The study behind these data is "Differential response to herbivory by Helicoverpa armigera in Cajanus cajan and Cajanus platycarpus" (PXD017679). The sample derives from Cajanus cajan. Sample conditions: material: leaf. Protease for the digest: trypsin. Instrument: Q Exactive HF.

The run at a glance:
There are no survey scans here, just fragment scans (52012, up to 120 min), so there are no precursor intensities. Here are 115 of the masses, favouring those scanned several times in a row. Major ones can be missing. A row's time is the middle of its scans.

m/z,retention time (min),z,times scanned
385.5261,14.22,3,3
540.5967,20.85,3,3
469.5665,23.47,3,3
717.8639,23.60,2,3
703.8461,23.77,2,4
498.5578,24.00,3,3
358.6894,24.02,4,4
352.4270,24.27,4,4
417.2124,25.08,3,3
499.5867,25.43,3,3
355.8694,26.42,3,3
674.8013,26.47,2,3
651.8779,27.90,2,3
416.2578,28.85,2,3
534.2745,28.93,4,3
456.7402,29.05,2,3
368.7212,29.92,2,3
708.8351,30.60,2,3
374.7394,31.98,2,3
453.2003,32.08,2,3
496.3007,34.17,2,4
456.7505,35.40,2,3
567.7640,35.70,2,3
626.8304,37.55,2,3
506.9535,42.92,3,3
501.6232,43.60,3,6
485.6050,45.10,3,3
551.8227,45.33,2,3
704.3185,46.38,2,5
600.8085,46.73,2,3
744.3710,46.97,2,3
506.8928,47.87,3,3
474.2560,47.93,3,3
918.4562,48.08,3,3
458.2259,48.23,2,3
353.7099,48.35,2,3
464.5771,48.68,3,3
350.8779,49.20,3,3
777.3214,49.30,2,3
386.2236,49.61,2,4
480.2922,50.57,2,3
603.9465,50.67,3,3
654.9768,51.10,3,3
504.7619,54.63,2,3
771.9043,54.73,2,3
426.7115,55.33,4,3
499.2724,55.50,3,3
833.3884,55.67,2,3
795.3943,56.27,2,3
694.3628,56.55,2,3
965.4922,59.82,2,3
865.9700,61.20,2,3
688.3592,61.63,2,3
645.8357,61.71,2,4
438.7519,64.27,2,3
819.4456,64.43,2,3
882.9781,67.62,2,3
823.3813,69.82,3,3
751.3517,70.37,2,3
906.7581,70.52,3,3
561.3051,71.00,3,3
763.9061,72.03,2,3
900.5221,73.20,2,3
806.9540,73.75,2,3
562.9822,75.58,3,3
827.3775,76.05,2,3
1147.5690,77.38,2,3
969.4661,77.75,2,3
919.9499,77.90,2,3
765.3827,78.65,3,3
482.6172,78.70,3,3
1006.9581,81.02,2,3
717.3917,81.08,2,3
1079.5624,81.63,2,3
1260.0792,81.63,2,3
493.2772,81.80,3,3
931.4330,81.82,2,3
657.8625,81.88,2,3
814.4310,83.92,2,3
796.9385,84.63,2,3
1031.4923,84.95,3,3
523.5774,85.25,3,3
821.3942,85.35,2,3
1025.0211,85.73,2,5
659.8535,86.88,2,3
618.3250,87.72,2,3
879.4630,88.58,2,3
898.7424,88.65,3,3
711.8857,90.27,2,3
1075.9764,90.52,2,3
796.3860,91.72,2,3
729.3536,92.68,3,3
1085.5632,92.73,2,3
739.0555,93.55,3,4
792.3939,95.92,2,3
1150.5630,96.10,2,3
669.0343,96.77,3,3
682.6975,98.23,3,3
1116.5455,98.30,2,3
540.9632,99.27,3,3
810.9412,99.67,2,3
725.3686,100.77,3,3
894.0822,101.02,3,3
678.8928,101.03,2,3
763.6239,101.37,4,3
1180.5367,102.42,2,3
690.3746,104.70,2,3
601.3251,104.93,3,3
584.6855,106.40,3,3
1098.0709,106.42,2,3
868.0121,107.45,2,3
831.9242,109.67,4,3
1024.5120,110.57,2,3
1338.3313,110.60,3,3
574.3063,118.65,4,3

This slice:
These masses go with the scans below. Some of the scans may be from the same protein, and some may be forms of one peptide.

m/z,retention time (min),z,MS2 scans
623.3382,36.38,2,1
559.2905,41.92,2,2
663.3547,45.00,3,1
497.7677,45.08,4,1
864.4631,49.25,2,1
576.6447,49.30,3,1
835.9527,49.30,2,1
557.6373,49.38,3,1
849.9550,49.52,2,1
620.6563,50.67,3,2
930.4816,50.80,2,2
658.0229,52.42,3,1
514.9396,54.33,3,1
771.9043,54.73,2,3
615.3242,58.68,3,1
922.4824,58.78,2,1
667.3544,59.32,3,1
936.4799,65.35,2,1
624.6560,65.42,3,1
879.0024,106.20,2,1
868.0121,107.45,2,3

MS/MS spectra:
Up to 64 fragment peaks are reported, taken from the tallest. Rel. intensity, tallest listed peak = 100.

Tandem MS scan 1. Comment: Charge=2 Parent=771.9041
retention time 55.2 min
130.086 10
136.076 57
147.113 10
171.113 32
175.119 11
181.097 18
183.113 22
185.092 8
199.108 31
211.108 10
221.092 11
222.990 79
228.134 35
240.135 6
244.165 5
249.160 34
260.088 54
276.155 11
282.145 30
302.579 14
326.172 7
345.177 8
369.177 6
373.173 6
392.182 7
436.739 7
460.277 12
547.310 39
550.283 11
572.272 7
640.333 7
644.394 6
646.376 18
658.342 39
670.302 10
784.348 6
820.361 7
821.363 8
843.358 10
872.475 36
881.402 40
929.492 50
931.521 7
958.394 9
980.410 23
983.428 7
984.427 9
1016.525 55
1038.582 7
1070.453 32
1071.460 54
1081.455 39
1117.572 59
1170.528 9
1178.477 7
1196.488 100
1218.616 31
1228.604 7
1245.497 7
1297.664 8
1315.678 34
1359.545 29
Best candidate: INPTTSGPEVSALEK (prob. 99%)
Protein: ATP synthase subunit beta, chloroplastic (atpB, A0A1D8DBZ8)
Annotated peaks:
* 130.09 = y1-NH3
* 147.11 = y1
* 211.11 = b2-NH3
* 228.13 = b2
* 276.16 = y2
* 326.17 = internal-PEV
* 436.74 = y8²⁺
* 460.28 = y4
* 547.31 = y5
* 550.28 = y11-H2O²⁺
* 646.38 = y6
* 658.34 = y13²⁺
* 872.48 = y8
* 929.49 = y9
* 1016.53 = y10
* 1117.57 = y11
* 1218.62 = y12
* 1297.66 = y13-H2O
* 1315.68 = y13

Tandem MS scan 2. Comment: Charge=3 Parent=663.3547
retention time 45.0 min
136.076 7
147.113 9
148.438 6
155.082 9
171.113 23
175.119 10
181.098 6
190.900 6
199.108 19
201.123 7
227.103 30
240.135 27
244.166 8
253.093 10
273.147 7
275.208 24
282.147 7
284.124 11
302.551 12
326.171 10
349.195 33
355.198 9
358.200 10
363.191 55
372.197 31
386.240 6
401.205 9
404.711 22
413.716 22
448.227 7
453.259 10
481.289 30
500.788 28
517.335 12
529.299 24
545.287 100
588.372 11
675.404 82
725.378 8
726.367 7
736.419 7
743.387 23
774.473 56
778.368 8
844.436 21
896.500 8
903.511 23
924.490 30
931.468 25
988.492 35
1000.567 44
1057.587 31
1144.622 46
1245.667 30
Best candidate: M[+15.9949]R[+14.0157]INPTTSGPEVSALEKK (prob. 85%)
Protein: ATP synthase subunit beta, chloroplastic (atpB, A0A1D8DBZ8)
Annotated peaks:
* 147.11 = y1
* 155.08 = internal-GP
* 171.11 = internal-PT-CO
* 181.10 = internal-PT-H2O
* 199.11 = internal-PT
* 227.10 = internal-PE
* 273.15 = b4²⁺
* 275.21 = y2
* 284.12 = internal-GPE
* 326.17 = internal-PEV
* 363.19 = b6-H2O²⁺
* 372.20 = b6²⁺
* 386.24 = y3-H2O
* 401.21 = internal-SALE
* 413.72 = b7-H2O²⁺
* 481.29 = b4-CH4SO
* 500.79 = y9²⁺
* 517.34 = y4
* 529.30 = y10²⁺
* 545.29 = b4
* 588.37 = y5
* 675.40 = y6
* 725.38 = b6-H2O
* 726.37 = b6-NH3
* 743.39 = b6
* 774.47 = y7
* 844.44 = b7
* 903.51 = y8
* 924.49 = b9-CH4SO
* 931.47 = b8
* 988.49 = b9
* 1000.57 = y9
* 1057.59 = y10
* 1144.62 = y11
* 1245.67 = y12

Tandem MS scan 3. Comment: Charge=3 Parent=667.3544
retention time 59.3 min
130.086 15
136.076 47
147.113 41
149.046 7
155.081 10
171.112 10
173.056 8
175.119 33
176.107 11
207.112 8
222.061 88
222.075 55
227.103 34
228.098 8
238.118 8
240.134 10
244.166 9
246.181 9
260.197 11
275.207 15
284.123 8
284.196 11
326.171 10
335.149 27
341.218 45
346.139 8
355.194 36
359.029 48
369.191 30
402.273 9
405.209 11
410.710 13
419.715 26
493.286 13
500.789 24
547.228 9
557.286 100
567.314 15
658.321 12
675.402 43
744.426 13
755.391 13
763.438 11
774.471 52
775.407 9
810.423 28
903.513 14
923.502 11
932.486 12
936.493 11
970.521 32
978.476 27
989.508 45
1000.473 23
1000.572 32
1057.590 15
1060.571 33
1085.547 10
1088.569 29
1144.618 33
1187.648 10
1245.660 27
Compared with scan 2, the neutral mass is about 12.00 Da heavier. Recurring here: scan 2's y6, y7, y8, y9, y9²⁺, y10, y11 and y12. Moved by the same mass: scan 2's b4 to 557.29, b6 to 755.39.
Best candidate: [+42.0106]-MRINPTTSGPEVSALEKK (prob. 99%)
Protein: ATP synthase subunit beta, chloroplastic (atpB, A0A1D8DBZ8)
Annotated peaks:
* 130.09 = y1-NH3
* 147.11 = y1
* 275.21 = y2
* 284.12 = internal-GPE
* 326.17 = internal-PEV
* 369.19 = b6-H2O²⁺
* 419.72 = b7-H2O²⁺
* 500.79 = y9²⁺
* 557.29 = b4
* 675.40 = y6
* 755.39 = b6
* 774.47 = y7
* 903.51 = y8
* 1000.57 = y9
* 1057.59 = y10
* 1144.62 = y11
* 1245.66 = y12

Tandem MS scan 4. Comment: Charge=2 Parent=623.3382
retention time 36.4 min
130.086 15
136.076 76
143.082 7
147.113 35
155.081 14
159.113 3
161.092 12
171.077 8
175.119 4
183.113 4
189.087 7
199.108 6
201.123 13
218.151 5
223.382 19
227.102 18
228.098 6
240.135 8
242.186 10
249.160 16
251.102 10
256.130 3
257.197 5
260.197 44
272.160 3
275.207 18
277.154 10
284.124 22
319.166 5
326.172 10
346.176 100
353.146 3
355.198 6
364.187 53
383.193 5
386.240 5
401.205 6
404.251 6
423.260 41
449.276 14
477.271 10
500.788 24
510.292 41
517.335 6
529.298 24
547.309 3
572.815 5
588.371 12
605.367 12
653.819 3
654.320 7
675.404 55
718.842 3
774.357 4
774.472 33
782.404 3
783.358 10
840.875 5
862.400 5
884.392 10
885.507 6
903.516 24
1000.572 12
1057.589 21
Relative to scan 3, this peptide measures about 754.38 Da lighter. Shared peaks include that scan's y1, y2, y6, y7, y8, y9, y9²⁺ and y10.
Best candidate: TSGPEVSALEKK (prob. 99%)
Protein: ATP synthase subunit beta, chloroplastic (atpB, A0A1D8DBZ8)
Annotated peaks:
* 130.09 = y1-NH3
* 147.11 = y1
* 161.09 = a2
* 171.08 = b2-H2O
* 189.09 = b2
* 228.10 = b3-H2O
* 257.20 = y2-H2O
* 272.16 = internal-SAL
* 275.21 = y2
* 284.12 = internal-GPE
* 326.17 = internal-PEV
* 383.19 = internal-GPEV
* 386.24 = y3-H2O
* 401.21 = internal-SALE
* 404.25 = y3
* 500.79 = y9²⁺
* 517.34 = y4
* 529.30 = y10²⁺
* 572.82 = y11²⁺
* 588.37 = y5
* 675.40 = y6
* 774.47 = y7
* 885.51 = y8-H2O
* 903.52 = y8
* 1000.57 = y9
* 1057.59 = y10

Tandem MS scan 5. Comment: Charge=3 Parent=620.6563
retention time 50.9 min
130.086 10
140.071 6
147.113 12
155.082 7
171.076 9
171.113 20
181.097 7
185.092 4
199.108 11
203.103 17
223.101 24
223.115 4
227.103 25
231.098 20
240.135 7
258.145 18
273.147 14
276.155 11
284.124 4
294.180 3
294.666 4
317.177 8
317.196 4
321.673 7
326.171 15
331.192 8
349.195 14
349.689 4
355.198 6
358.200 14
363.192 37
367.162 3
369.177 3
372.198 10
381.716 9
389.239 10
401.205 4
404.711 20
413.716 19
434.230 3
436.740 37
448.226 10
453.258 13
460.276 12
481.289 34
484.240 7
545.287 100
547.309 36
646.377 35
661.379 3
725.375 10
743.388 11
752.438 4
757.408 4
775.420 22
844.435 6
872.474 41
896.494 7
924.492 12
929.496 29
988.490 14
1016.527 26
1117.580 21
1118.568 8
Compared with scan 2, the neutral mass is about 128.10 Da lighter. Recurring here: scan 2's b4, b4²⁺, b6, b6²⁺, b7, b9 and y1. Moved by the same mass: scan 2's y4 to 389.24 (y3 here), y5 to 460.28 (y4 here), y6 to 547.31 (y5 here), y7 to 646.38 (y6 here), y8 to 775.42 (y7 here).
Best candidate: M[+15.9949]R[+14.0157]INPTTSGPEVSALEK (prob. 85%)
Protein: ATP synthase subunit beta, chloroplastic (atpB, A0A1D8DBZ8)
Annotated peaks:
* 130.09 = y1-NH3
* 147.11 = y1
* 155.08 = internal-GP
* 171.11 = internal-PT-CO
* 181.10 = internal-PT-H2O
* 185.09 = internal-TT-H2O
* 199.11 = internal-PT
* 203.10 = internal-TT
* 227.10 = internal-PE
* 258.15 = y2-H2O
* 273.15 = b4²⁺
* 276.16 = y2
* 284.12 = internal-GPE
* 321.67 = b5²⁺
* 326.17 = internal-PEV
* 363.19 = b6-H2O²⁺
* 372.20 = b6²⁺
* 389.24 = y3
* 401.21 = internal-SALE
* 413.72 = b7-H2O²⁺
* 436.74 = y8²⁺
* 460.28 = y4
* 481.29 = b4-CH4SO
* 484.24 = internal-PEVSA
* 545.29 = b4
* 547.31 = y5
* 646.38 = y6
* 725.38 = b6-H2O
* 743.39 = b6
* 757.41 = y7-H2O
* 775.42 = y7
* 844.44 = b7
* 872.47 = y8
* 924.49 = b9-CH4SO
* 929.50 = y9
* 988.49 = b9
* 1016.53 = y10
* 1117.58 = y11

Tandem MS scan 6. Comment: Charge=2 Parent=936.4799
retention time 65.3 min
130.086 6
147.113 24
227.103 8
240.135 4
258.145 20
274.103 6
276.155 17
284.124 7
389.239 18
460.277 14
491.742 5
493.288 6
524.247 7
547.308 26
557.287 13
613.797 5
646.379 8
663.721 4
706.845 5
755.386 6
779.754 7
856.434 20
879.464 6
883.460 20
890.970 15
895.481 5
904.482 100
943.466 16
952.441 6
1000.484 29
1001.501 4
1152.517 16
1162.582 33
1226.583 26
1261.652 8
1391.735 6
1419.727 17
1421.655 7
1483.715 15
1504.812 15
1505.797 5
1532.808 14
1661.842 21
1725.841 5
Against scan 3, this peptide measures about 128.10 Da lighter. Shared peaks include scan 3's b4, b6 and y1. Shifted by that mass: that scan's y6 to 547.31 (y5 here), y7 to 646.38 (y6 here).
Best candidate: [+42.0106]-MRINPTTSGPEVSALEK (prob. 99%)
Protein: ATP synthase subunit beta, chloroplastic (atpB, A0A1D8DBZ8)
Annotated peaks:
* 130.09 = y1-NH3
* 147.11 = y1
* 227.10 = internal-PE
* 258.15 = y2-H2O
* 276.16 = y2
* 284.12 = internal-GPE
* 389.24 = y3
* 460.28 = y4
* 491.74 = b9-H2O²⁺
* 547.31 = y5
* 557.29 = b4
* 613.80 = b11²⁺
* 646.38 = y6
* 706.85 = b13²⁺
* 755.39 = b6
* 856.43 = b7
* 943.47 = b8
* 1000.48 = b9
* 1226.58 = b11
* 1483.72 = b14
* 1725.84 = b16

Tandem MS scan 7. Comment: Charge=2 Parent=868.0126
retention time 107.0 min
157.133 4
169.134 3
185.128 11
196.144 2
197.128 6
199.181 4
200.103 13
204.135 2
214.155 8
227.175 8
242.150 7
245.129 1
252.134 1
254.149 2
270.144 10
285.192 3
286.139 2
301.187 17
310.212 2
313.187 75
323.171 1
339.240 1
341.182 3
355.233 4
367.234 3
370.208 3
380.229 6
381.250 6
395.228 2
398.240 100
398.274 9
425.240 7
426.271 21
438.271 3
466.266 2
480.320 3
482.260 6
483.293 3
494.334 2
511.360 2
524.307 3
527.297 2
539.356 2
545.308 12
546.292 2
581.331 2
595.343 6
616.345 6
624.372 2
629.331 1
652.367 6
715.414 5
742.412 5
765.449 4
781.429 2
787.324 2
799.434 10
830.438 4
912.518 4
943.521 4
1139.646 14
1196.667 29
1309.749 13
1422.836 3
Best candidate: IAQIIGPVLDVAFPPGK (prob. 99%)
Protein: ATP synthase subunit beta, chloroplastic (atpB, A0A1D8DBZ8)
Annotated peaks:
* 157.13 = a2
* 169.13 = internal-PV-CO
* 185.13 = b2
* 197.13 = internal-PV
* 199.18 = internal-II-CO
* 200.10 = internal-AQ
* 204.14 = y2
* 214.16 = internal-QI-CO
* 227.18 = internal-II
* 242.15 = internal-QI
* 245.13 = internal-FP
* 252.13 = internal-PPG
* 254.15 = internal-GPV
* 285.19 = a3
* 286.14 = internal-DVA
* 301.19 = y3
* 310.21 = internal-PVL
* 313.19 = b3
* 355.23 = internal-QII
* 367.23 = internal-IGPV
* 380.23 = y4-H2O
* 381.25 = internal-IIGP
* 398.24 = y4
* 398.27 = a4
* 425.24 = internal-PVLD
* 426.27 = b4
* 511.36 = a5
* 524.31 = internal-PVLDV
* 539.36 = b5
* 545.31 = y5
* 595.34 = internal-PVLDVA
* 616.35 = y6
* 715.41 = y7
* 830.44 = y8
* 943.52 = y9
* 1139.65 = y11
* 1196.67 = y12
* 1309.75 = y13
* 1422.84 = y14

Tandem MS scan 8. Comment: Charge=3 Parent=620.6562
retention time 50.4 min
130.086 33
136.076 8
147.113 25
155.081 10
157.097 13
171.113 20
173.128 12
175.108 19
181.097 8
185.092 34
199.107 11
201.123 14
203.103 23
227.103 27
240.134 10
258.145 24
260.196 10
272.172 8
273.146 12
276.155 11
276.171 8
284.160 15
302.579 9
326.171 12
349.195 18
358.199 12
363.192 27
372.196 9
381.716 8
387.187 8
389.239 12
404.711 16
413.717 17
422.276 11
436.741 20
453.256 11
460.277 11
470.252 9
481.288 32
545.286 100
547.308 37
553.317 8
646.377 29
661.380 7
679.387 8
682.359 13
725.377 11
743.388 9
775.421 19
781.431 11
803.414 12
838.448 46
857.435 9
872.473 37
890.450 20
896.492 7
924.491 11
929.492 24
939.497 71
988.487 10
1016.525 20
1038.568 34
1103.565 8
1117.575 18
Same precursor as scan 5. The peaks in common include that scan's y5, y6, y7, y8, y8²⁺, y9, y10 and y11.
Best candidate: M[+15.9949]R[+14.0157]INPTTSGPEVSALEK (prob. 85%)
Protein: ATP synthase subunit beta, chloroplastic (atpB, A0A1D8DBZ8)
Annotated peaks:
* 130.09 = y1-NH3
* 147.11 = y1
* 155.08 = internal-GP
* 171.11 = internal-PT-CO
* 175.11 = internal-TT-CO
* 181.10 = internal-PT-H2O
* 185.09 = internal-TT-H2O
* 199.11 = internal-PT
* 203.10 = internal-TT
* 227.10 = internal-PE
* 258.15 = y2-H2O
* 273.15 = b4²⁺
* 276.16 = y2
* 326.17 = internal-PEV
* 363.19 = b6-H2O²⁺
* 372.20 = b6²⁺
* 387.19 = internal-PTTS
* 389.24 = y3
* 413.72 = b7-H2O²⁺
* 436.74 = y8²⁺
* 460.28 = y4
* 481.29 = b4-CH4SO
* 545.29 = b4
* 547.31 = y5
* 646.38 = y6
* 679.39 = b6-CH4SO
* 725.38 = b6-H2O
* 743.39 = b6
* 775.42 = y7
* 857.44 = b16²⁺
* 872.47 = y8
* 924.49 = b9-CH4SO
* 929.49 = y9
* 988.49 = b9
* 1016.53 = y10
* 1117.58 = y11

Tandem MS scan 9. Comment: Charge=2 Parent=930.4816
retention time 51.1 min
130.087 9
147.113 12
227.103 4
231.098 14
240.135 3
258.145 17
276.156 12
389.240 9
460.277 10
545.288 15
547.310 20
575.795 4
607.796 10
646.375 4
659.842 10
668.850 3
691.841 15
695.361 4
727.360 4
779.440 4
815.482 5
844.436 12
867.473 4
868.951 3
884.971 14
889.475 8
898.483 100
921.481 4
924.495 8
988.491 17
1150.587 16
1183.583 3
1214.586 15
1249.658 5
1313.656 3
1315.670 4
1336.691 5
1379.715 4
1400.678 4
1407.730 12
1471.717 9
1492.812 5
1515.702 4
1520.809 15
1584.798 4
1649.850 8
The same neutral mass as scan 5, at another charge and at about the same time. Recurring here: that scan's b7, b9, y1, y2, y3, y4, y5 and y6.
Best candidate: M[+15.9949]R[+14.0157]INPTTSGPEVSALEK (prob. 85%)
Protein: ATP synthase subunit beta, chloroplastic (atpB, A0A1D8DBZ8)
Annotated peaks:
* 130.09 = y1-NH3
* 147.11 = y1
* 227.10 = internal-PE
* 258.15 = y2-H2O
* 276.16 = y2
* 389.24 = y3
* 460.28 = y4
* 545.29 = b4
* 547.31 = y5
* 607.80 = b11²⁺
* 646.38 = y6
* 691.84 = b13-H2O²⁺
* 727.36 = b14-H2O²⁺
* 844.44 = b7
* 867.47 = b8-CH4SO
* 898.48 = p-CH4SO²⁺
* 921.48 = p-H2O²⁺
* 924.50 = b9-CH4SO
* 988.49 = b9
* 1150.59 = b11-CH4SO
* 1214.59 = b11
* 1249.66 = b12-CH4SO
* 1313.66 = b12
* 1315.67 = y13
* 1336.69 = b13-CH4SO
* 1400.68 = b13
* 1407.73 = b14-CH4SO
* 1471.72 = b14
* 1520.81 = b15-CH4SO
* 1584.80 = b15
* 1649.85 = b16-CH4SO

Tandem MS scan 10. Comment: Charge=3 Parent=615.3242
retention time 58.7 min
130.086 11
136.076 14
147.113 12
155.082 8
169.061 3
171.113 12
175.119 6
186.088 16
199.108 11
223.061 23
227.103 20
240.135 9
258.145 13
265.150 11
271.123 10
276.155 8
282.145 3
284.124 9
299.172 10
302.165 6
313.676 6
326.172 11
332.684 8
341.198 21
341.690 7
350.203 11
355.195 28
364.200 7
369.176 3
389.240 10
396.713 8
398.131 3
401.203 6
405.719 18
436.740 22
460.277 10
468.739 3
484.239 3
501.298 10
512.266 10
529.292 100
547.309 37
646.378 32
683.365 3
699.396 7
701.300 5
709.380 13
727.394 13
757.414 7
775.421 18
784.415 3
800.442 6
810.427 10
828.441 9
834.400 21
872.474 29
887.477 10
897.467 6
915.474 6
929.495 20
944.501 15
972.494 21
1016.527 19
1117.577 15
Relative to scan 8, this peptide measures about 16.00 Da lighter. Shared peaks include that scan's y5, y6, y7, y8, y8²⁺, y9, y10 and y11. Shifted by that mass, divided by the ion's charge: scan 8's b4 to 529.29, b4²⁺ to 265.15, b6 to 727.39, b6²⁺ to 364.20, b9 to 972.49.
Best candidate: MR[+14.0157]INPTTSGPEVSALEK (prob. 85%)
Protein: ATP synthase subunit beta, chloroplastic (atpB, A0A1D8DBZ8)
Annotated peaks:
* 130.09 = y1-NH3
* 147.11 = y1
* 155.08 = internal-GP
* 171.11 = internal-PT-CO
* 199.11 = internal-PT
* 227.10 = internal-PE
* 258.15 = y2-H2O
* 265.15 = b4²⁺
* 276.16 = y2
* 284.12 = internal-GPE
* 302.17 = b2
* 313.68 = b5²⁺
* 326.17 = internal-PEV
* 355.20 = b6-H2O²⁺
* 364.20 = b6²⁺
* 389.24 = y3
* 401.20 = internal-SALE
* 405.72 = b7-H2O²⁺
* 436.74 = y8²⁺
* 460.28 = y4
* 484.24 = internal-PEVSA
* 501.30 = a4
* 512.27 = b4-NH3
* 529.29 = b4
* 547.31 = y5
* 646.38 = y6
* 699.40 = a6
* 709.38 = b6-H2O
* 727.39 = b6
* 757.41 = y7-H2O
* 775.42 = y7
* 800.44 = a7
* 810.43 = b7-H2O
* 828.44 = b7
* 872.47 = y8
* 887.48 = a8
* 897.47 = b8-H2O
* 915.47 = b8
* 929.50 = y9
* 944.50 = a9
* 972.49 = b9
* 1016.53 = y10
* 1117.58 = y11

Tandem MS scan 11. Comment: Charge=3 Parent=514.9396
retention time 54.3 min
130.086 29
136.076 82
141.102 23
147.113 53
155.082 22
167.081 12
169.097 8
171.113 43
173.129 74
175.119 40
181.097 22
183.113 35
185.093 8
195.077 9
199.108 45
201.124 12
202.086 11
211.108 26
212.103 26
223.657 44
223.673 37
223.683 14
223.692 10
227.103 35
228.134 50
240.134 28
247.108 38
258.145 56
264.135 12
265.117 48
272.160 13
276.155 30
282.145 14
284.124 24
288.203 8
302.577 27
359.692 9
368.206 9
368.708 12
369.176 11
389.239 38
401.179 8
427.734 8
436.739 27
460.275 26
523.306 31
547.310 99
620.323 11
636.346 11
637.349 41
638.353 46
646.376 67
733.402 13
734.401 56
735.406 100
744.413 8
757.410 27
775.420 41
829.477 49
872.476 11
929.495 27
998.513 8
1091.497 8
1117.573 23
The same neutral mass as scan 1, in a different charge state. The peaks in common include scan 1's y2, y4, y5, y6, y8, y8²⁺, y9 and y11.
Best candidate: INPTTSGPEVSALEK (prob. 99%)
Protein: ATP synthase subunit beta, chloroplastic (atpB, A0A1D8DBZ8)
Annotated peaks:
* 130.09 = y1-NH3
* 147.11 = y1
* 211.11 = b2-NH3
* 228.13 = b2
* 258.15 = y2-H2O
* 272.16 = internal-SAL
* 276.16 = y2
* 284.12 = internal-GPE
* 389.24 = y3
* 427.73 = y8-H2O²⁺
* 436.74 = y8²⁺
* 460.28 = y4
* 547.31 = y5
* 646.38 = y6
* 757.41 = y7-H2O
* 775.42 = y7
* 872.48 = y8
* 929.50 = y9
* 998.51 = y10-H2O
* 1117.57 = y11

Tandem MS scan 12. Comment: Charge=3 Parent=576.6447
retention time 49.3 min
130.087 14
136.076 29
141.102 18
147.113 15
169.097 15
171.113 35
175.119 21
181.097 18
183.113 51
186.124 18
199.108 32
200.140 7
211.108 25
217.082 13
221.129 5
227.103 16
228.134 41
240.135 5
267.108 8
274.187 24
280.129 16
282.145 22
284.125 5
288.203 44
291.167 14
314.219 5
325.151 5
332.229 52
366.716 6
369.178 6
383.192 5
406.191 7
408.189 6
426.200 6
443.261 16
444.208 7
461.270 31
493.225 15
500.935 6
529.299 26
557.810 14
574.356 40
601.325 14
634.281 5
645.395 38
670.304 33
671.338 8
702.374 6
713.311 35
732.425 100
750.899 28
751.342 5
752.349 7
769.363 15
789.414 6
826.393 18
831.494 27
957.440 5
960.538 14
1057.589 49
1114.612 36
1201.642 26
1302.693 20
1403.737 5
Against scan 11, this peptide measures about 185.12 Da heavier. Shared peaks include scan 11's b2 and y1. Shifted by that mass: that scan's y2 to 461.27 (y3 here), y3 to 574.36 (y4 here), y4 to 645.40 (y5 here), y5 to 732.43 (y6 here), y6 to 831.49 (y7 here).
Best candidate: INPTTSGPEVSALEK[+57.0215]K (prob. 90%)
Protein: ATP synthase subunit beta, chloroplastic (atpB, A0A1D8DBZ8)
Annotated peaks:
* 130.09 = y1-NH3
* 147.11 = y1
* 171.11 = internal-PT-CO
* 181.10 = internal-PT-H2O
* 199.11 = internal-PT
* 200.14 = a2
* 211.11 = b2-NH3
* 227.10 = internal-PE
* 228.13 = b2
* 284.13 = internal-GPE
* 314.22 = y2-H2O
* 332.23 = y2
* 366.72 = y6²⁺
* 383.19 = internal-GPEV
* 443.26 = y3-H2O
* 444.21 = internal-PTTSG
* 461.27 = y3
* 500.94 = y14³⁺
* 529.30 = y9²⁺
* 557.81 = y10²⁺
* 574.36 = y4
* 601.33 = y11²⁺
* 645.40 = y5
* 671.34 = b7
* 702.37 = y13²⁺
* 732.43 = y6
* 750.90 = y14²⁺
* 831.49 = y7
* 960.54 = y8
* 1057.59 = y9
* 1114.61 = y10
* 1201.64 = y11
* 1302.69 = y12
* 1403.74 = y13

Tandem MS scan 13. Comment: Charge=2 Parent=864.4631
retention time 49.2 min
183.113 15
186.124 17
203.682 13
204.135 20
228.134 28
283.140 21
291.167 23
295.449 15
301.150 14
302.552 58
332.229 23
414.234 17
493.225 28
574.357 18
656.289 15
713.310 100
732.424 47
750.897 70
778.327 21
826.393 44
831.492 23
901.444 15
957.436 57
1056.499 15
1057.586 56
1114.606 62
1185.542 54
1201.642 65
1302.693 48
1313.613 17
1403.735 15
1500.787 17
The same neutral mass as scan 12, in a different charge state and at about the same time. A modification may sit on another residue here, which would move the fragments between the two sites. The peaks in common include that scan's y6, y7, y9, y10, y11, y12, y13 and y14²⁺.
Best candidate: INPTTSGPEVSALEKK[+57.0215] (prob. 70%)
Protein: ATP synthase subunit beta, chloroplastic (atpB, A0A1D8DBZ8), if the peptide is right
Annotated peaks:
* 186.12 = y1-H2O
* 204.14 = y1
* 228.13 = b2
* 332.23 = y2
* 574.36 = y4
* 732.42 = y6
* 750.90 = y14²⁺
* 831.49 = y7
* 1057.59 = y9
* 1114.61 = y10
* 1201.64 = y11
* 1302.69 = y12
* 1403.74 = y13
* 1500.79 = y14

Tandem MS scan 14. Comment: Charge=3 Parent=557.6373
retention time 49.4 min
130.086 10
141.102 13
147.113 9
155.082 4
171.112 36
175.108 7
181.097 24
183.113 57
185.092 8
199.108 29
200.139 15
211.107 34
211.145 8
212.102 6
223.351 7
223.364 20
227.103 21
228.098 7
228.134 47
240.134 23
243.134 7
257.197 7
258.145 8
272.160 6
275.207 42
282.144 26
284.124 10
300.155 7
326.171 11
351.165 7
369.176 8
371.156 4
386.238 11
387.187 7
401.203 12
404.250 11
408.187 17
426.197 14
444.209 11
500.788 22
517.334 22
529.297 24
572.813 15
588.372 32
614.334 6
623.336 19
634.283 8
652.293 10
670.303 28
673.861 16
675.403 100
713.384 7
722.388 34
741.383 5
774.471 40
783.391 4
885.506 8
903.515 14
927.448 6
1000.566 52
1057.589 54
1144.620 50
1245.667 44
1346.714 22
Relative to scan 12, the neutral mass is about 57.02 Da lighter. The peaks in common include scan 12's b2 and y1. Shifted by that mass: that scan's y2 to 275.21, y3 to 404.25, y4 to 517.33, y5 to 588.37, y6 to 675.40.
Best candidate: INPTTSGPEVSALEKK (prob. 99%)
Protein: ATP synthase subunit beta, chloroplastic (atpB, A0A1D8DBZ8)
Annotated peaks:
* 130.09 = y1-NH3
* 147.11 = y1
* 155.08 = internal-GP
* 171.11 = internal-PT-CO
* 181.10 = internal-PT-H2O
* 199.11 = internal-PT
* 200.14 = a2
* 211.11 = b2-NH3
* 212.10 = internal-NP
* 227.10 = internal-PE
* 228.13 = b2
* 240.13 = internal-EK-H2O
* 243.13 = internal-LE
* 257.20 = y2-H2O
* 258.15 = internal-EK
* 272.16 = internal-SAL
* 275.21 = y2
* 282.14 = internal-PTT-H2O
* 284.12 = internal-GPE
* 300.16 = internal-PTT
* 326.17 = internal-PEV
* 371.16 = internal-SGPE
* 386.24 = y3-H2O
* 387.19 = internal-PTTS
* 401.20 = internal-SALE
* 404.25 = y3
* 444.21 = internal-PTTSG
* 500.79 = y9²⁺
* 517.33 = y4
* 529.30 = y10²⁺
* 572.81 = y11²⁺
* 588.37 = y5
* 614.33 = y12-H2O²⁺
* 623.34 = y12²⁺
* 673.86 = y13²⁺
* 675.40 = y6
* 713.38 = y14-H2O²⁺
* 722.39 = y14²⁺
* 774.47 = y7
* 885.51 = y8-H2O
* 903.52 = y8
* 1000.57 = y9
* 1057.59 = y10
* 1144.62 = y11
* 1245.67 = y12
* 1346.71 = y13

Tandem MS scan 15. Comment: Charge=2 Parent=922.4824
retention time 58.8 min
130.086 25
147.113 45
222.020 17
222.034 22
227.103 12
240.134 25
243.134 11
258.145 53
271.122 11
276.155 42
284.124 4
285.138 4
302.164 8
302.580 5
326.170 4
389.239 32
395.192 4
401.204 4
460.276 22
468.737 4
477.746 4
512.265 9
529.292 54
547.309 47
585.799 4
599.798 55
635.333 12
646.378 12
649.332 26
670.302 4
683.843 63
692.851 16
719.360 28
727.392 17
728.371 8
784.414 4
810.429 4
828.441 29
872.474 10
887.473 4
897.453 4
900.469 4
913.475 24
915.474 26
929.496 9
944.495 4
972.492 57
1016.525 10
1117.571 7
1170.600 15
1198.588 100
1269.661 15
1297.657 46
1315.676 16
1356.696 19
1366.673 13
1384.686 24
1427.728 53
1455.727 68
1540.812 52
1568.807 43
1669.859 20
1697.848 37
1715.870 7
Same neutral mass as scan 10, in a different charge state and at about the same time. Recurring here: scan 10's y3, y4, y5, y6, y8, y9, y10 and y11.
Best candidate: MR[+14.0157]INPTTSGPEVSALEK (prob. 90%)
Protein: ATP synthase subunit beta, chloroplastic (atpB, A0A1D8DBZ8)
Annotated peaks:
* 130.09 = y1-NH3
* 147.11 = y1
* 227.10 = internal-PE
* 243.13 = internal-LE
* 258.15 = y2-H2O
* 276.16 = y2
* 284.12 = internal-GPE
* 285.14 = b2-NH3
* 302.16 = b2
* 326.17 = internal-PEV
* 389.24 = y3
* 401.20 = internal-SALE
* 460.28 = y4
* 477.75 = b9-H2O²⁺
* 512.27 = b4-NH3
* 529.29 = b4
* 547.31 = y5
* 599.80 = b11²⁺
* 646.38 = y6
* 649.33 = b12²⁺
* 683.84 = b13-H2O²⁺
* 692.85 = b13²⁺
* 719.36 = b14-H2O²⁺
* 727.39 = b6
* 728.37 = b14²⁺
* 810.43 = b7-H2O
* 828.44 = b7
* 872.47 = y8
* 887.47 = a8
* 897.45 = b8-H2O
* 913.48 = p-H2O²⁺
* 915.47 = b8
* 929.50 = y9
* 944.50 = a9
* 972.49 = b9
* 1016.53 = y10
* 1117.57 = y11
* 1170.60 = a11
* 1198.59 = b11
* 1269.66 = a12
* 1297.66 = b12
* 1315.68 = y13
* 1356.70 = a13
* 1366.67 = b13-H2O
* 1384.69 = b13
* 1427.73 = a14
* 1455.73 = b14
* 1540.81 = a15
* 1568.81 = b15
* 1669.86 = a16
* 1697.85 = b16

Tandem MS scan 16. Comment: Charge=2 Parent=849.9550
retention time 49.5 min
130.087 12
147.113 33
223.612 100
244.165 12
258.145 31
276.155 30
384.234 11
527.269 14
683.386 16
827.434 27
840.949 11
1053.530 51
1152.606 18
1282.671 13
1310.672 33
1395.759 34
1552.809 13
Relative to scan 11, this peptide measures about 156.10 Da heavier. Recurring here: scan 11's y1 and y2. Moved by the same mass: scan 11's b2 to 384.23 (b3 here).
Best candidate: RINPTTSGPEVSALEK (prob. 99%)
Protein: ATP synthase subunit beta, chloroplastic (atpB, A0A1D8DBZ8)
Annotated peaks:
* 130.09 = y1-NH3
* 147.11 = y1
* 258.15 = y2-H2O
* 276.16 = y2
* 384.23 = b3
* 527.27 = b10²⁺
* 683.39 = b6
* 827.43 = b8
* 840.95 = p-H2O²⁺
* 1053.53 = b10
* 1152.61 = b11
* 1282.67 = a13
* 1310.67 = b13
* 1552.81 = b15

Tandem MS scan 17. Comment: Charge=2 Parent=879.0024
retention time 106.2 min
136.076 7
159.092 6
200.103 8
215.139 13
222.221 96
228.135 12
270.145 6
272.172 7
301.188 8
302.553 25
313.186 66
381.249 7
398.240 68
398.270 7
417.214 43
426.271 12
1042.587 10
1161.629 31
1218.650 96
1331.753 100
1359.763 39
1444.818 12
Best candidate: IAQIIGPVLDVAFPPGK with a sodium ion in place of a proton (+21.982 Da) (unlocalised) (prob. 40%)
Protein: ATP synthase subunit beta, chloroplastic (atpB, A0A1D8DBZ8), if the peptide is right
Annotated peaks:
* 200.10 = internal-AQ
* 301.19 = y3
* 313.19 = b3
* 381.25 = internal-IIGP
* 398.24 = y4
* 426.27 = b4
* 1042.59 = b10
* 1161.63 = y11
* 1218.65 = y12
* 1359.76 = b13
* 1444.82 = y14

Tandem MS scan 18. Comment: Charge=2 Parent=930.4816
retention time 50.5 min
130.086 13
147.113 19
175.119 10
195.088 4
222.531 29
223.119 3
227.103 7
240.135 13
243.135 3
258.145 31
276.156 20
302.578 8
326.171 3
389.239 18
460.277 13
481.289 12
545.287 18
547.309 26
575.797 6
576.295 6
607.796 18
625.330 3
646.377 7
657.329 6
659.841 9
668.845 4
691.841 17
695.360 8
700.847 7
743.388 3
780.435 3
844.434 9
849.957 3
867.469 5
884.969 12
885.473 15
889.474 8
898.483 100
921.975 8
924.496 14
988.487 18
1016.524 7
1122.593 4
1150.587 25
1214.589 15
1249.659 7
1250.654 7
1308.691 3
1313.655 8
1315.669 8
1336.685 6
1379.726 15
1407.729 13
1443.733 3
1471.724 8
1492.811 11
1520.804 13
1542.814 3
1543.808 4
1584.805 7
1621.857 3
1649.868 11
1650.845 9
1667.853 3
Same precursor as scan 9. Shared peaks include that scan's b15, y1, y2, y3, y4, y5, y6 and y13.
Best candidate: M[+15.9949]R[+14.0157]INPTTSGPEVSALEK (prob. 85%)
Protein: ATP synthase subunit beta, chloroplastic (atpB, A0A1D8DBZ8)
Annotated peaks:
* 130.09 = y1-NH3
* 147.11 = y1
* 227.10 = internal-PE
* 243.14 = internal-LE
* 258.15 = y2-H2O
* 276.16 = y2
* 326.17 = internal-PEV
* 389.24 = y3
* 460.28 = y4
* 481.29 = b4-CH4SO
* 545.29 = b4
* 547.31 = y5
* 607.80 = b11²⁺
* 646.38 = y6
* 657.33 = b12²⁺
* 691.84 = b13-H2O²⁺
* 700.85 = b13²⁺
* 743.39 = b6
* 780.44 = b7-CH4SO
* 844.43 = b7
* 867.47 = b8-CH4SO
* 898.48 = p-CH4SO²⁺
* 921.98 = p-NH3²⁺
* 924.50 = b9-CH4SO
* 988.49 = b9
* 1016.52 = y10
* 1150.59 = b11-CH4SO
* 1214.59 = b11
* 1249.66 = b12-CH4SO
* 1250.65 = b12-CH4SO isotope
* 1313.66 = b12
* 1315.67 = y13
* 1336.69 = b13-CH4SO
* 1407.73 = b14-CH4SO
* 1443.73 = a14
* 1471.72 = b14
* 1520.80 = b15-CH4SO
* 1542.81 = y15
* 1543.81 = y15 isotope
* 1584.81 = b15

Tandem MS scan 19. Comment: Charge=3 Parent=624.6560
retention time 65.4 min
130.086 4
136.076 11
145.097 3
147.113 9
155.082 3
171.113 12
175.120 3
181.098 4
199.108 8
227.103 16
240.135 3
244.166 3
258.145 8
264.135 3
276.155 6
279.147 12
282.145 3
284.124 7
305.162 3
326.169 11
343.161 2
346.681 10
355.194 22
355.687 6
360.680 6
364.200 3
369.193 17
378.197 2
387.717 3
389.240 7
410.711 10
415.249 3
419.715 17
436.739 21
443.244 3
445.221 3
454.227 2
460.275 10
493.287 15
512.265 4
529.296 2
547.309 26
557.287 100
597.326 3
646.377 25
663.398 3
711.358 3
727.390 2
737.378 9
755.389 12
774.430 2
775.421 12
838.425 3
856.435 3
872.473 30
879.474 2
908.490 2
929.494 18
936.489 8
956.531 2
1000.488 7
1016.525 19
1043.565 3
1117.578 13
Same neutral mass as scan 6, at another charge and at about the same time. The peaks in common include that scan's b7, b9, y1, y2, y3, y4, y5 and y6.
Best candidate: [+42.0106]-MRINPTTSGPEVSALEK (prob. 99%)
Protein: ATP synthase subunit beta, chloroplastic (atpB, A0A1D8DBZ8)
Annotated peaks:
* 130.09 = y1-NH3
* 147.11 = y1
* 155.08 = internal-GP
* 171.11 = internal-PT-CO
* 181.10 = internal-PT-H2O
* 199.11 = internal-PT
* 227.10 = internal-PE
* 258.15 = y2-H2O
* 276.16 = y2
* 279.15 = b4²⁺
* 284.12 = internal-GPE
* 326.17 = internal-PEV
* 343.16 = internal-TSGP
* 369.19 = b6-H2O²⁺
* 378.20 = b6²⁺
* 389.24 = y3
* 415.25 = a3
* 419.72 = b7-H2O²⁺
* 436.74 = y8²⁺
* 443.24 = b3
* 460.28 = y4
* 529.30 = y5-H2O
* 547.31 = y5
* 557.29 = b4
* 597.33 = internal-PEVSAL
* 646.38 = y6
* 727.39 = a6
* 737.38 = b6-H2O
* 755.39 = b6
* 775.42 = y7
* 838.43 = b7-H2O
* 856.44 = b7
* 872.47 = y8
* 929.49 = y9
* 1000.49 = b9
* 1016.53 = y10
* 1117.58 = y11

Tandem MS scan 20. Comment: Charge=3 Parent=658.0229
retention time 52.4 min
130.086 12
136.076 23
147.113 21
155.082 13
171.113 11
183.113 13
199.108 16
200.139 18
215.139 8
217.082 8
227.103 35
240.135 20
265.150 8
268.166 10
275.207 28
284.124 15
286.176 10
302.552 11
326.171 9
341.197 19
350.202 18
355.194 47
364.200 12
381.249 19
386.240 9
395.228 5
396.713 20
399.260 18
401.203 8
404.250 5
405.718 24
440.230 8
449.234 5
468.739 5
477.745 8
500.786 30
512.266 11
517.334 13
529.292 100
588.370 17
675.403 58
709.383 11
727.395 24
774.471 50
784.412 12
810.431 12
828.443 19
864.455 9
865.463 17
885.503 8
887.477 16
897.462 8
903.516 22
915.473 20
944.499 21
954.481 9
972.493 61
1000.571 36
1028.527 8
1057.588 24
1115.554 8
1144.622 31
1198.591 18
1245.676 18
Compared with scan 2, the neutral mass is about 16.00 Da lighter. Recurring here: scan 2's y6, y7, y8, y9, y9²⁺, y10, y11 and y12. Moved by the same mass, divided by the ion's charge: scan 2's b4 to 529.29, b4²⁺ to 265.15, b6 to 727.40, b6²⁺ to 364.20, b7 to 828.44.
Best candidate: MR[+14.0157]INPTTSGPEVSALEKK (prob. 85%)
Protein: ATP synthase subunit beta, chloroplastic (atpB, A0A1D8DBZ8)
Annotated peaks:
* 130.09 = y1-NH3
* 147.11 = y1
* 155.08 = internal-GP
* 171.11 = internal-PT-CO
* 199.11 = internal-PT
* 227.10 = internal-PE
* 265.15 = b4²⁺
* 275.21 = y2
* 284.12 = internal-GPE
* 286.18 = y5-NH3²⁺
* 326.17 = internal-PEV
* 355.19 = b6-H2O²⁺
* 364.20 = b6²⁺
* 386.24 = y3-H2O
* 401.20 = internal-SALE
* 404.25 = y3
* 405.72 = b7-H2O²⁺
* 449.23 = b8-H2O²⁺
* 477.75 = b9-H2O²⁺
* 500.79 = y9²⁺
* 512.27 = b4-NH3
* 517.33 = y4
* 529.29 = b4
* 588.37 = y5
* 675.40 = y6
* 709.38 = b6-H2O
* 727.40 = b6
* 774.47 = y7
* 810.43 = b7-H2O
* 828.44 = b7
* 885.50 = y8-H2O
* 887.48 = a8
* 897.46 = b8-H2O
* 903.52 = y8
* 915.47 = b8
* 944.50 = a9
* 954.48 = b9-H2O
* 972.49 = b9
* 1000.57 = y9
* 1057.59 = y10
* 1144.62 = y11
* 1198.59 = b11
* 1245.68 = y12

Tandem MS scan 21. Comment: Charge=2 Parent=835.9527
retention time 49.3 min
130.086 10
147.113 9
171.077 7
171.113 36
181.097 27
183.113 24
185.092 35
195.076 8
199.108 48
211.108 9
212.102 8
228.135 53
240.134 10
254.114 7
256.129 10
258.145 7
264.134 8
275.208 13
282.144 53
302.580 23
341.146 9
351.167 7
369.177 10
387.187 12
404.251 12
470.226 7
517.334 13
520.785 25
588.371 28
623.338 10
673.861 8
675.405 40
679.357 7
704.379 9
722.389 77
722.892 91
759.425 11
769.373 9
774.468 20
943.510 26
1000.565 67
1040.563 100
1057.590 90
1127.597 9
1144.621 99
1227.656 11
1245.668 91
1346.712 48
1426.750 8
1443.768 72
Same neutral mass as scan 14, at another charge and at about the same time. Shared peaks include that scan's y9, y10, y11, y12, y12²⁺, y13, y13²⁺ and y14²⁺.
Best candidate: INPTTSGPEVSALEKK (prob. 99%)
Protein: ATP synthase subunit beta, chloroplastic (atpB, A0A1D8DBZ8)
Annotated peaks:
* 130.09 = y1-NH3
* 147.11 = y1
* 171.11 = internal-PT-CO
* 181.10 = internal-PT-H2O
* 199.11 = internal-PT
* 211.11 = b2-NH3
* 212.10 = internal-NP
* 228.14 = b2
* 240.13 = internal-EK-H2O
* 258.15 = internal-EK
* 275.21 = y2
* 387.19 = internal-PTTS
* 404.25 = y3
* 517.33 = y4
* 520.79 = y10-NH3²⁺
* 588.37 = y5
* 623.34 = y12²⁺
* 673.86 = y13²⁺
* 675.41 = y6
* 722.39 = y14²⁺
* 722.89 = y14²⁺ isotope
* 774.47 = y7
* 1000.57 = y9
* 1040.56 = y10-NH3
* 1057.59 = y10
* 1127.60 = y11-NH3
* 1144.62 = y11
* 1227.66 = y12-H2O
* 1245.67 = y12
* 1346.71 = y13
* 1426.75 = y14-NH3
* 1443.77 = y14

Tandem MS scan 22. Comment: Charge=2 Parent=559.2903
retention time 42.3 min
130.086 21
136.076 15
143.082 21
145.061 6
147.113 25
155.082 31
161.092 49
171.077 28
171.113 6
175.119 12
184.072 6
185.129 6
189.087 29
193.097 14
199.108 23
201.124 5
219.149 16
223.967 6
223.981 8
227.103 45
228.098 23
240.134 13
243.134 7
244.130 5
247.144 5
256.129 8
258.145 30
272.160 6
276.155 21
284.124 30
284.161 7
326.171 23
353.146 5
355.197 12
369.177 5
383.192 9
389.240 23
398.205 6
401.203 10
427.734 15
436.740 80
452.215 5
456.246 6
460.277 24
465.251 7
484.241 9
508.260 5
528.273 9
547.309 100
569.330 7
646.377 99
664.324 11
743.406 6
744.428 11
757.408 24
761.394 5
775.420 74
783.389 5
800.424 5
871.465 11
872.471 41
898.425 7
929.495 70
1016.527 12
Against scan 4, this peptide measures about 128.10 Da lighter. Shared peaks include that scan's b2 and y1. Shifted by that mass: scan 4's y3 to 276.16 (y2 here), y4 to 389.24 (y3 here), y5 to 460.28 (y4 here), y6 to 547.31 (y5 here), y7 to 646.38 (y6 here).
Best candidate: TSGPEVSALEK (prob. 99%)
Protein: ATP synthase subunit beta, chloroplastic (atpB, A0A1D8DBZ8)
Annotated peaks:
* 130.09 = y1-NH3
* 145.06 = internal-SG
* 147.11 = y1
* 155.08 = internal-GP
* 161.09 = a2
* 171.08 = b2-H2O
* 185.13 = internal-AL
* 189.09 = b2
* 199.11 = internal-PE-CO
* 227.10 = internal-PE
* 228.10 = b3-H2O
* 243.13 = internal-LE
* 258.15 = y2-H2O
* 272.16 = internal-SAL
* 276.16 = y2
* 284.12 = internal-GPE
* 326.17 = internal-PEV
* 383.19 = internal-GPEV
* 389.24 = y3
* 401.20 = internal-SALE
* 427.73 = y8-H2O²⁺
* 436.74 = y8²⁺
* 456.25 = y9-H2O²⁺
* 460.28 = y4
* 465.25 = y9²⁺
* 484.24 = internal-PEVSA
* 547.31 = y5
* 646.38 = y6
* 757.41 = y7-H2O
* 775.42 = y7
* 872.47 = y8
* 929.50 = y9
* 1016.53 = y10

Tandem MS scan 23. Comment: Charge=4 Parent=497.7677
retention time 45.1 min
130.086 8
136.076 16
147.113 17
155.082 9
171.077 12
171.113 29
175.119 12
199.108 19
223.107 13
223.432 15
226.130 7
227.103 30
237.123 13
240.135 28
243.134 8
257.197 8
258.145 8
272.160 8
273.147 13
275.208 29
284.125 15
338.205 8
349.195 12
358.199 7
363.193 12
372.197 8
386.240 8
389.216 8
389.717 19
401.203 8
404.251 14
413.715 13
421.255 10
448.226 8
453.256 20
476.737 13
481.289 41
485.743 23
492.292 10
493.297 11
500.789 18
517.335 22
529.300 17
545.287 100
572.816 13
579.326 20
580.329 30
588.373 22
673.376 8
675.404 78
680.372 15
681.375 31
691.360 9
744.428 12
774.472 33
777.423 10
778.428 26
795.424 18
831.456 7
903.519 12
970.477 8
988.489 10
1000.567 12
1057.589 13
The same neutral mass as scan 2, at another charge and at about the same time. Shared peaks include that scan's y5, y6, y7, y8, y9, y9²⁺, y10 and y10²⁺.
Best candidate: M[+15.9949]R[+14.0157]INPTTSGPEVSALEKK (prob. 85%)
Protein: ATP synthase subunit beta, chloroplastic (atpB, A0A1D8DBZ8)
Annotated peaks:
* 130.09 = y1-NH3
* 147.11 = y1
* 155.08 = internal-GP
* 171.11 = internal-PT-CO
* 199.11 = internal-PT
* 227.10 = internal-PE
* 240.14 = internal-EK-H2O
* 243.13 = internal-LE
* 257.20 = y2-H2O
* 258.15 = internal-EK
* 272.16 = internal-SAL
* 273.15 = b4²⁺
* 275.21 = y2
* 284.13 = internal-GPE
* 338.21 = y6²⁺
* 363.19 = b6-H2O²⁺
* 372.20 = b6²⁺
* 386.24 = y3-H2O
* 401.20 = internal-SALE
* 404.25 = y3
* 413.72 = b7-H2O²⁺
* 481.29 = b4-CH4SO
* 485.74 = b9-H2O²⁺
* 500.79 = y9²⁺
* 517.34 = y4
* 529.30 = y10²⁺
* 545.29 = b4
* 572.82 = y11²⁺
* 588.37 = y5
* 675.40 = y6
* 774.47 = y7
* 903.52 = y8
* 970.48 = b9-H2O
* 988.49 = b9
* 1000.57 = y9
* 1057.59 = y10

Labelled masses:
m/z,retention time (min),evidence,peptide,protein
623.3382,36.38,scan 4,TSGPEVSALEKK,atpB
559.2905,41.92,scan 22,TSGPEVSALEK,atpB
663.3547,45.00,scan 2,M[+15.9949]R[+14.0157]INPTTSGPEVSALEKK,atpB
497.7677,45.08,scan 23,M[+15.9949]R[+14.0157]INPTTSGPEVSALEKK,atpB
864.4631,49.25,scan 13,INPTTSGPEVSALEKK[+57.0215] (uncertain),"atpB, if the peptide is right"
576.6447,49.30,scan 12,INPTTSGPEVSALEK[+57.0215]K,atpB
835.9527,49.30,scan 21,INPTTSGPEVSALEKK,atpB
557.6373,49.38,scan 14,INPTTSGPEVSALEKK,atpB
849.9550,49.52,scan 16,RINPTTSGPEVSALEK,atpB
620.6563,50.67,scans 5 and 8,M[+15.9949]R[+14.0157]INPTTSGPEVSALEK,atpB
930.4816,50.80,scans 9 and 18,M[+15.9949]R[+14.0157]INPTTSGPEVSALEK,atpB
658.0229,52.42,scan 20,MR[+14.0157]INPTTSGPEVSALEKK,atpB
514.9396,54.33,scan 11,INPTTSGPEVSALEK,atpB
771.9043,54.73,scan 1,INPTTSGPEVSALEK,atpB
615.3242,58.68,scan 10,MR[+14.0157]INPTTSGPEVSALEK,atpB
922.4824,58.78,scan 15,MR[+14.0157]INPTTSGPEVSALEK,atpB
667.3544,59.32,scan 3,[+42.0106]-MRINPTTSGPEVSALEKK,atpB
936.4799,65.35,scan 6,[+42.0106]-MRINPTTSGPEVSALEK,atpB
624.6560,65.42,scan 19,[+42.0106]-MRINPTTSGPEVSALEK,atpB
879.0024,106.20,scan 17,IAQIIGPVLDVAFPPGK + a sodium ion in place of a proton (+21.982 Da) (site open) (only a guess),"atpB, if the peptide is right"
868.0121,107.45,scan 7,IAQIIGPVLDVAFPPGK,atpB

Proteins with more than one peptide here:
- Scans 1, 2, 3, 4, 5, 6, 7, 8, 9, 10, 11, 12, 14, 15, 16, 18, 19, 20, 21, 22 and 23: 8 peptides of ATP synthase subunit beta, chloroplastic (atpB, A0A1D8DBZ8). These scans cover residues 1-18 and 23-39 of its 498 residues. Scans 13 and 17 may belong here too.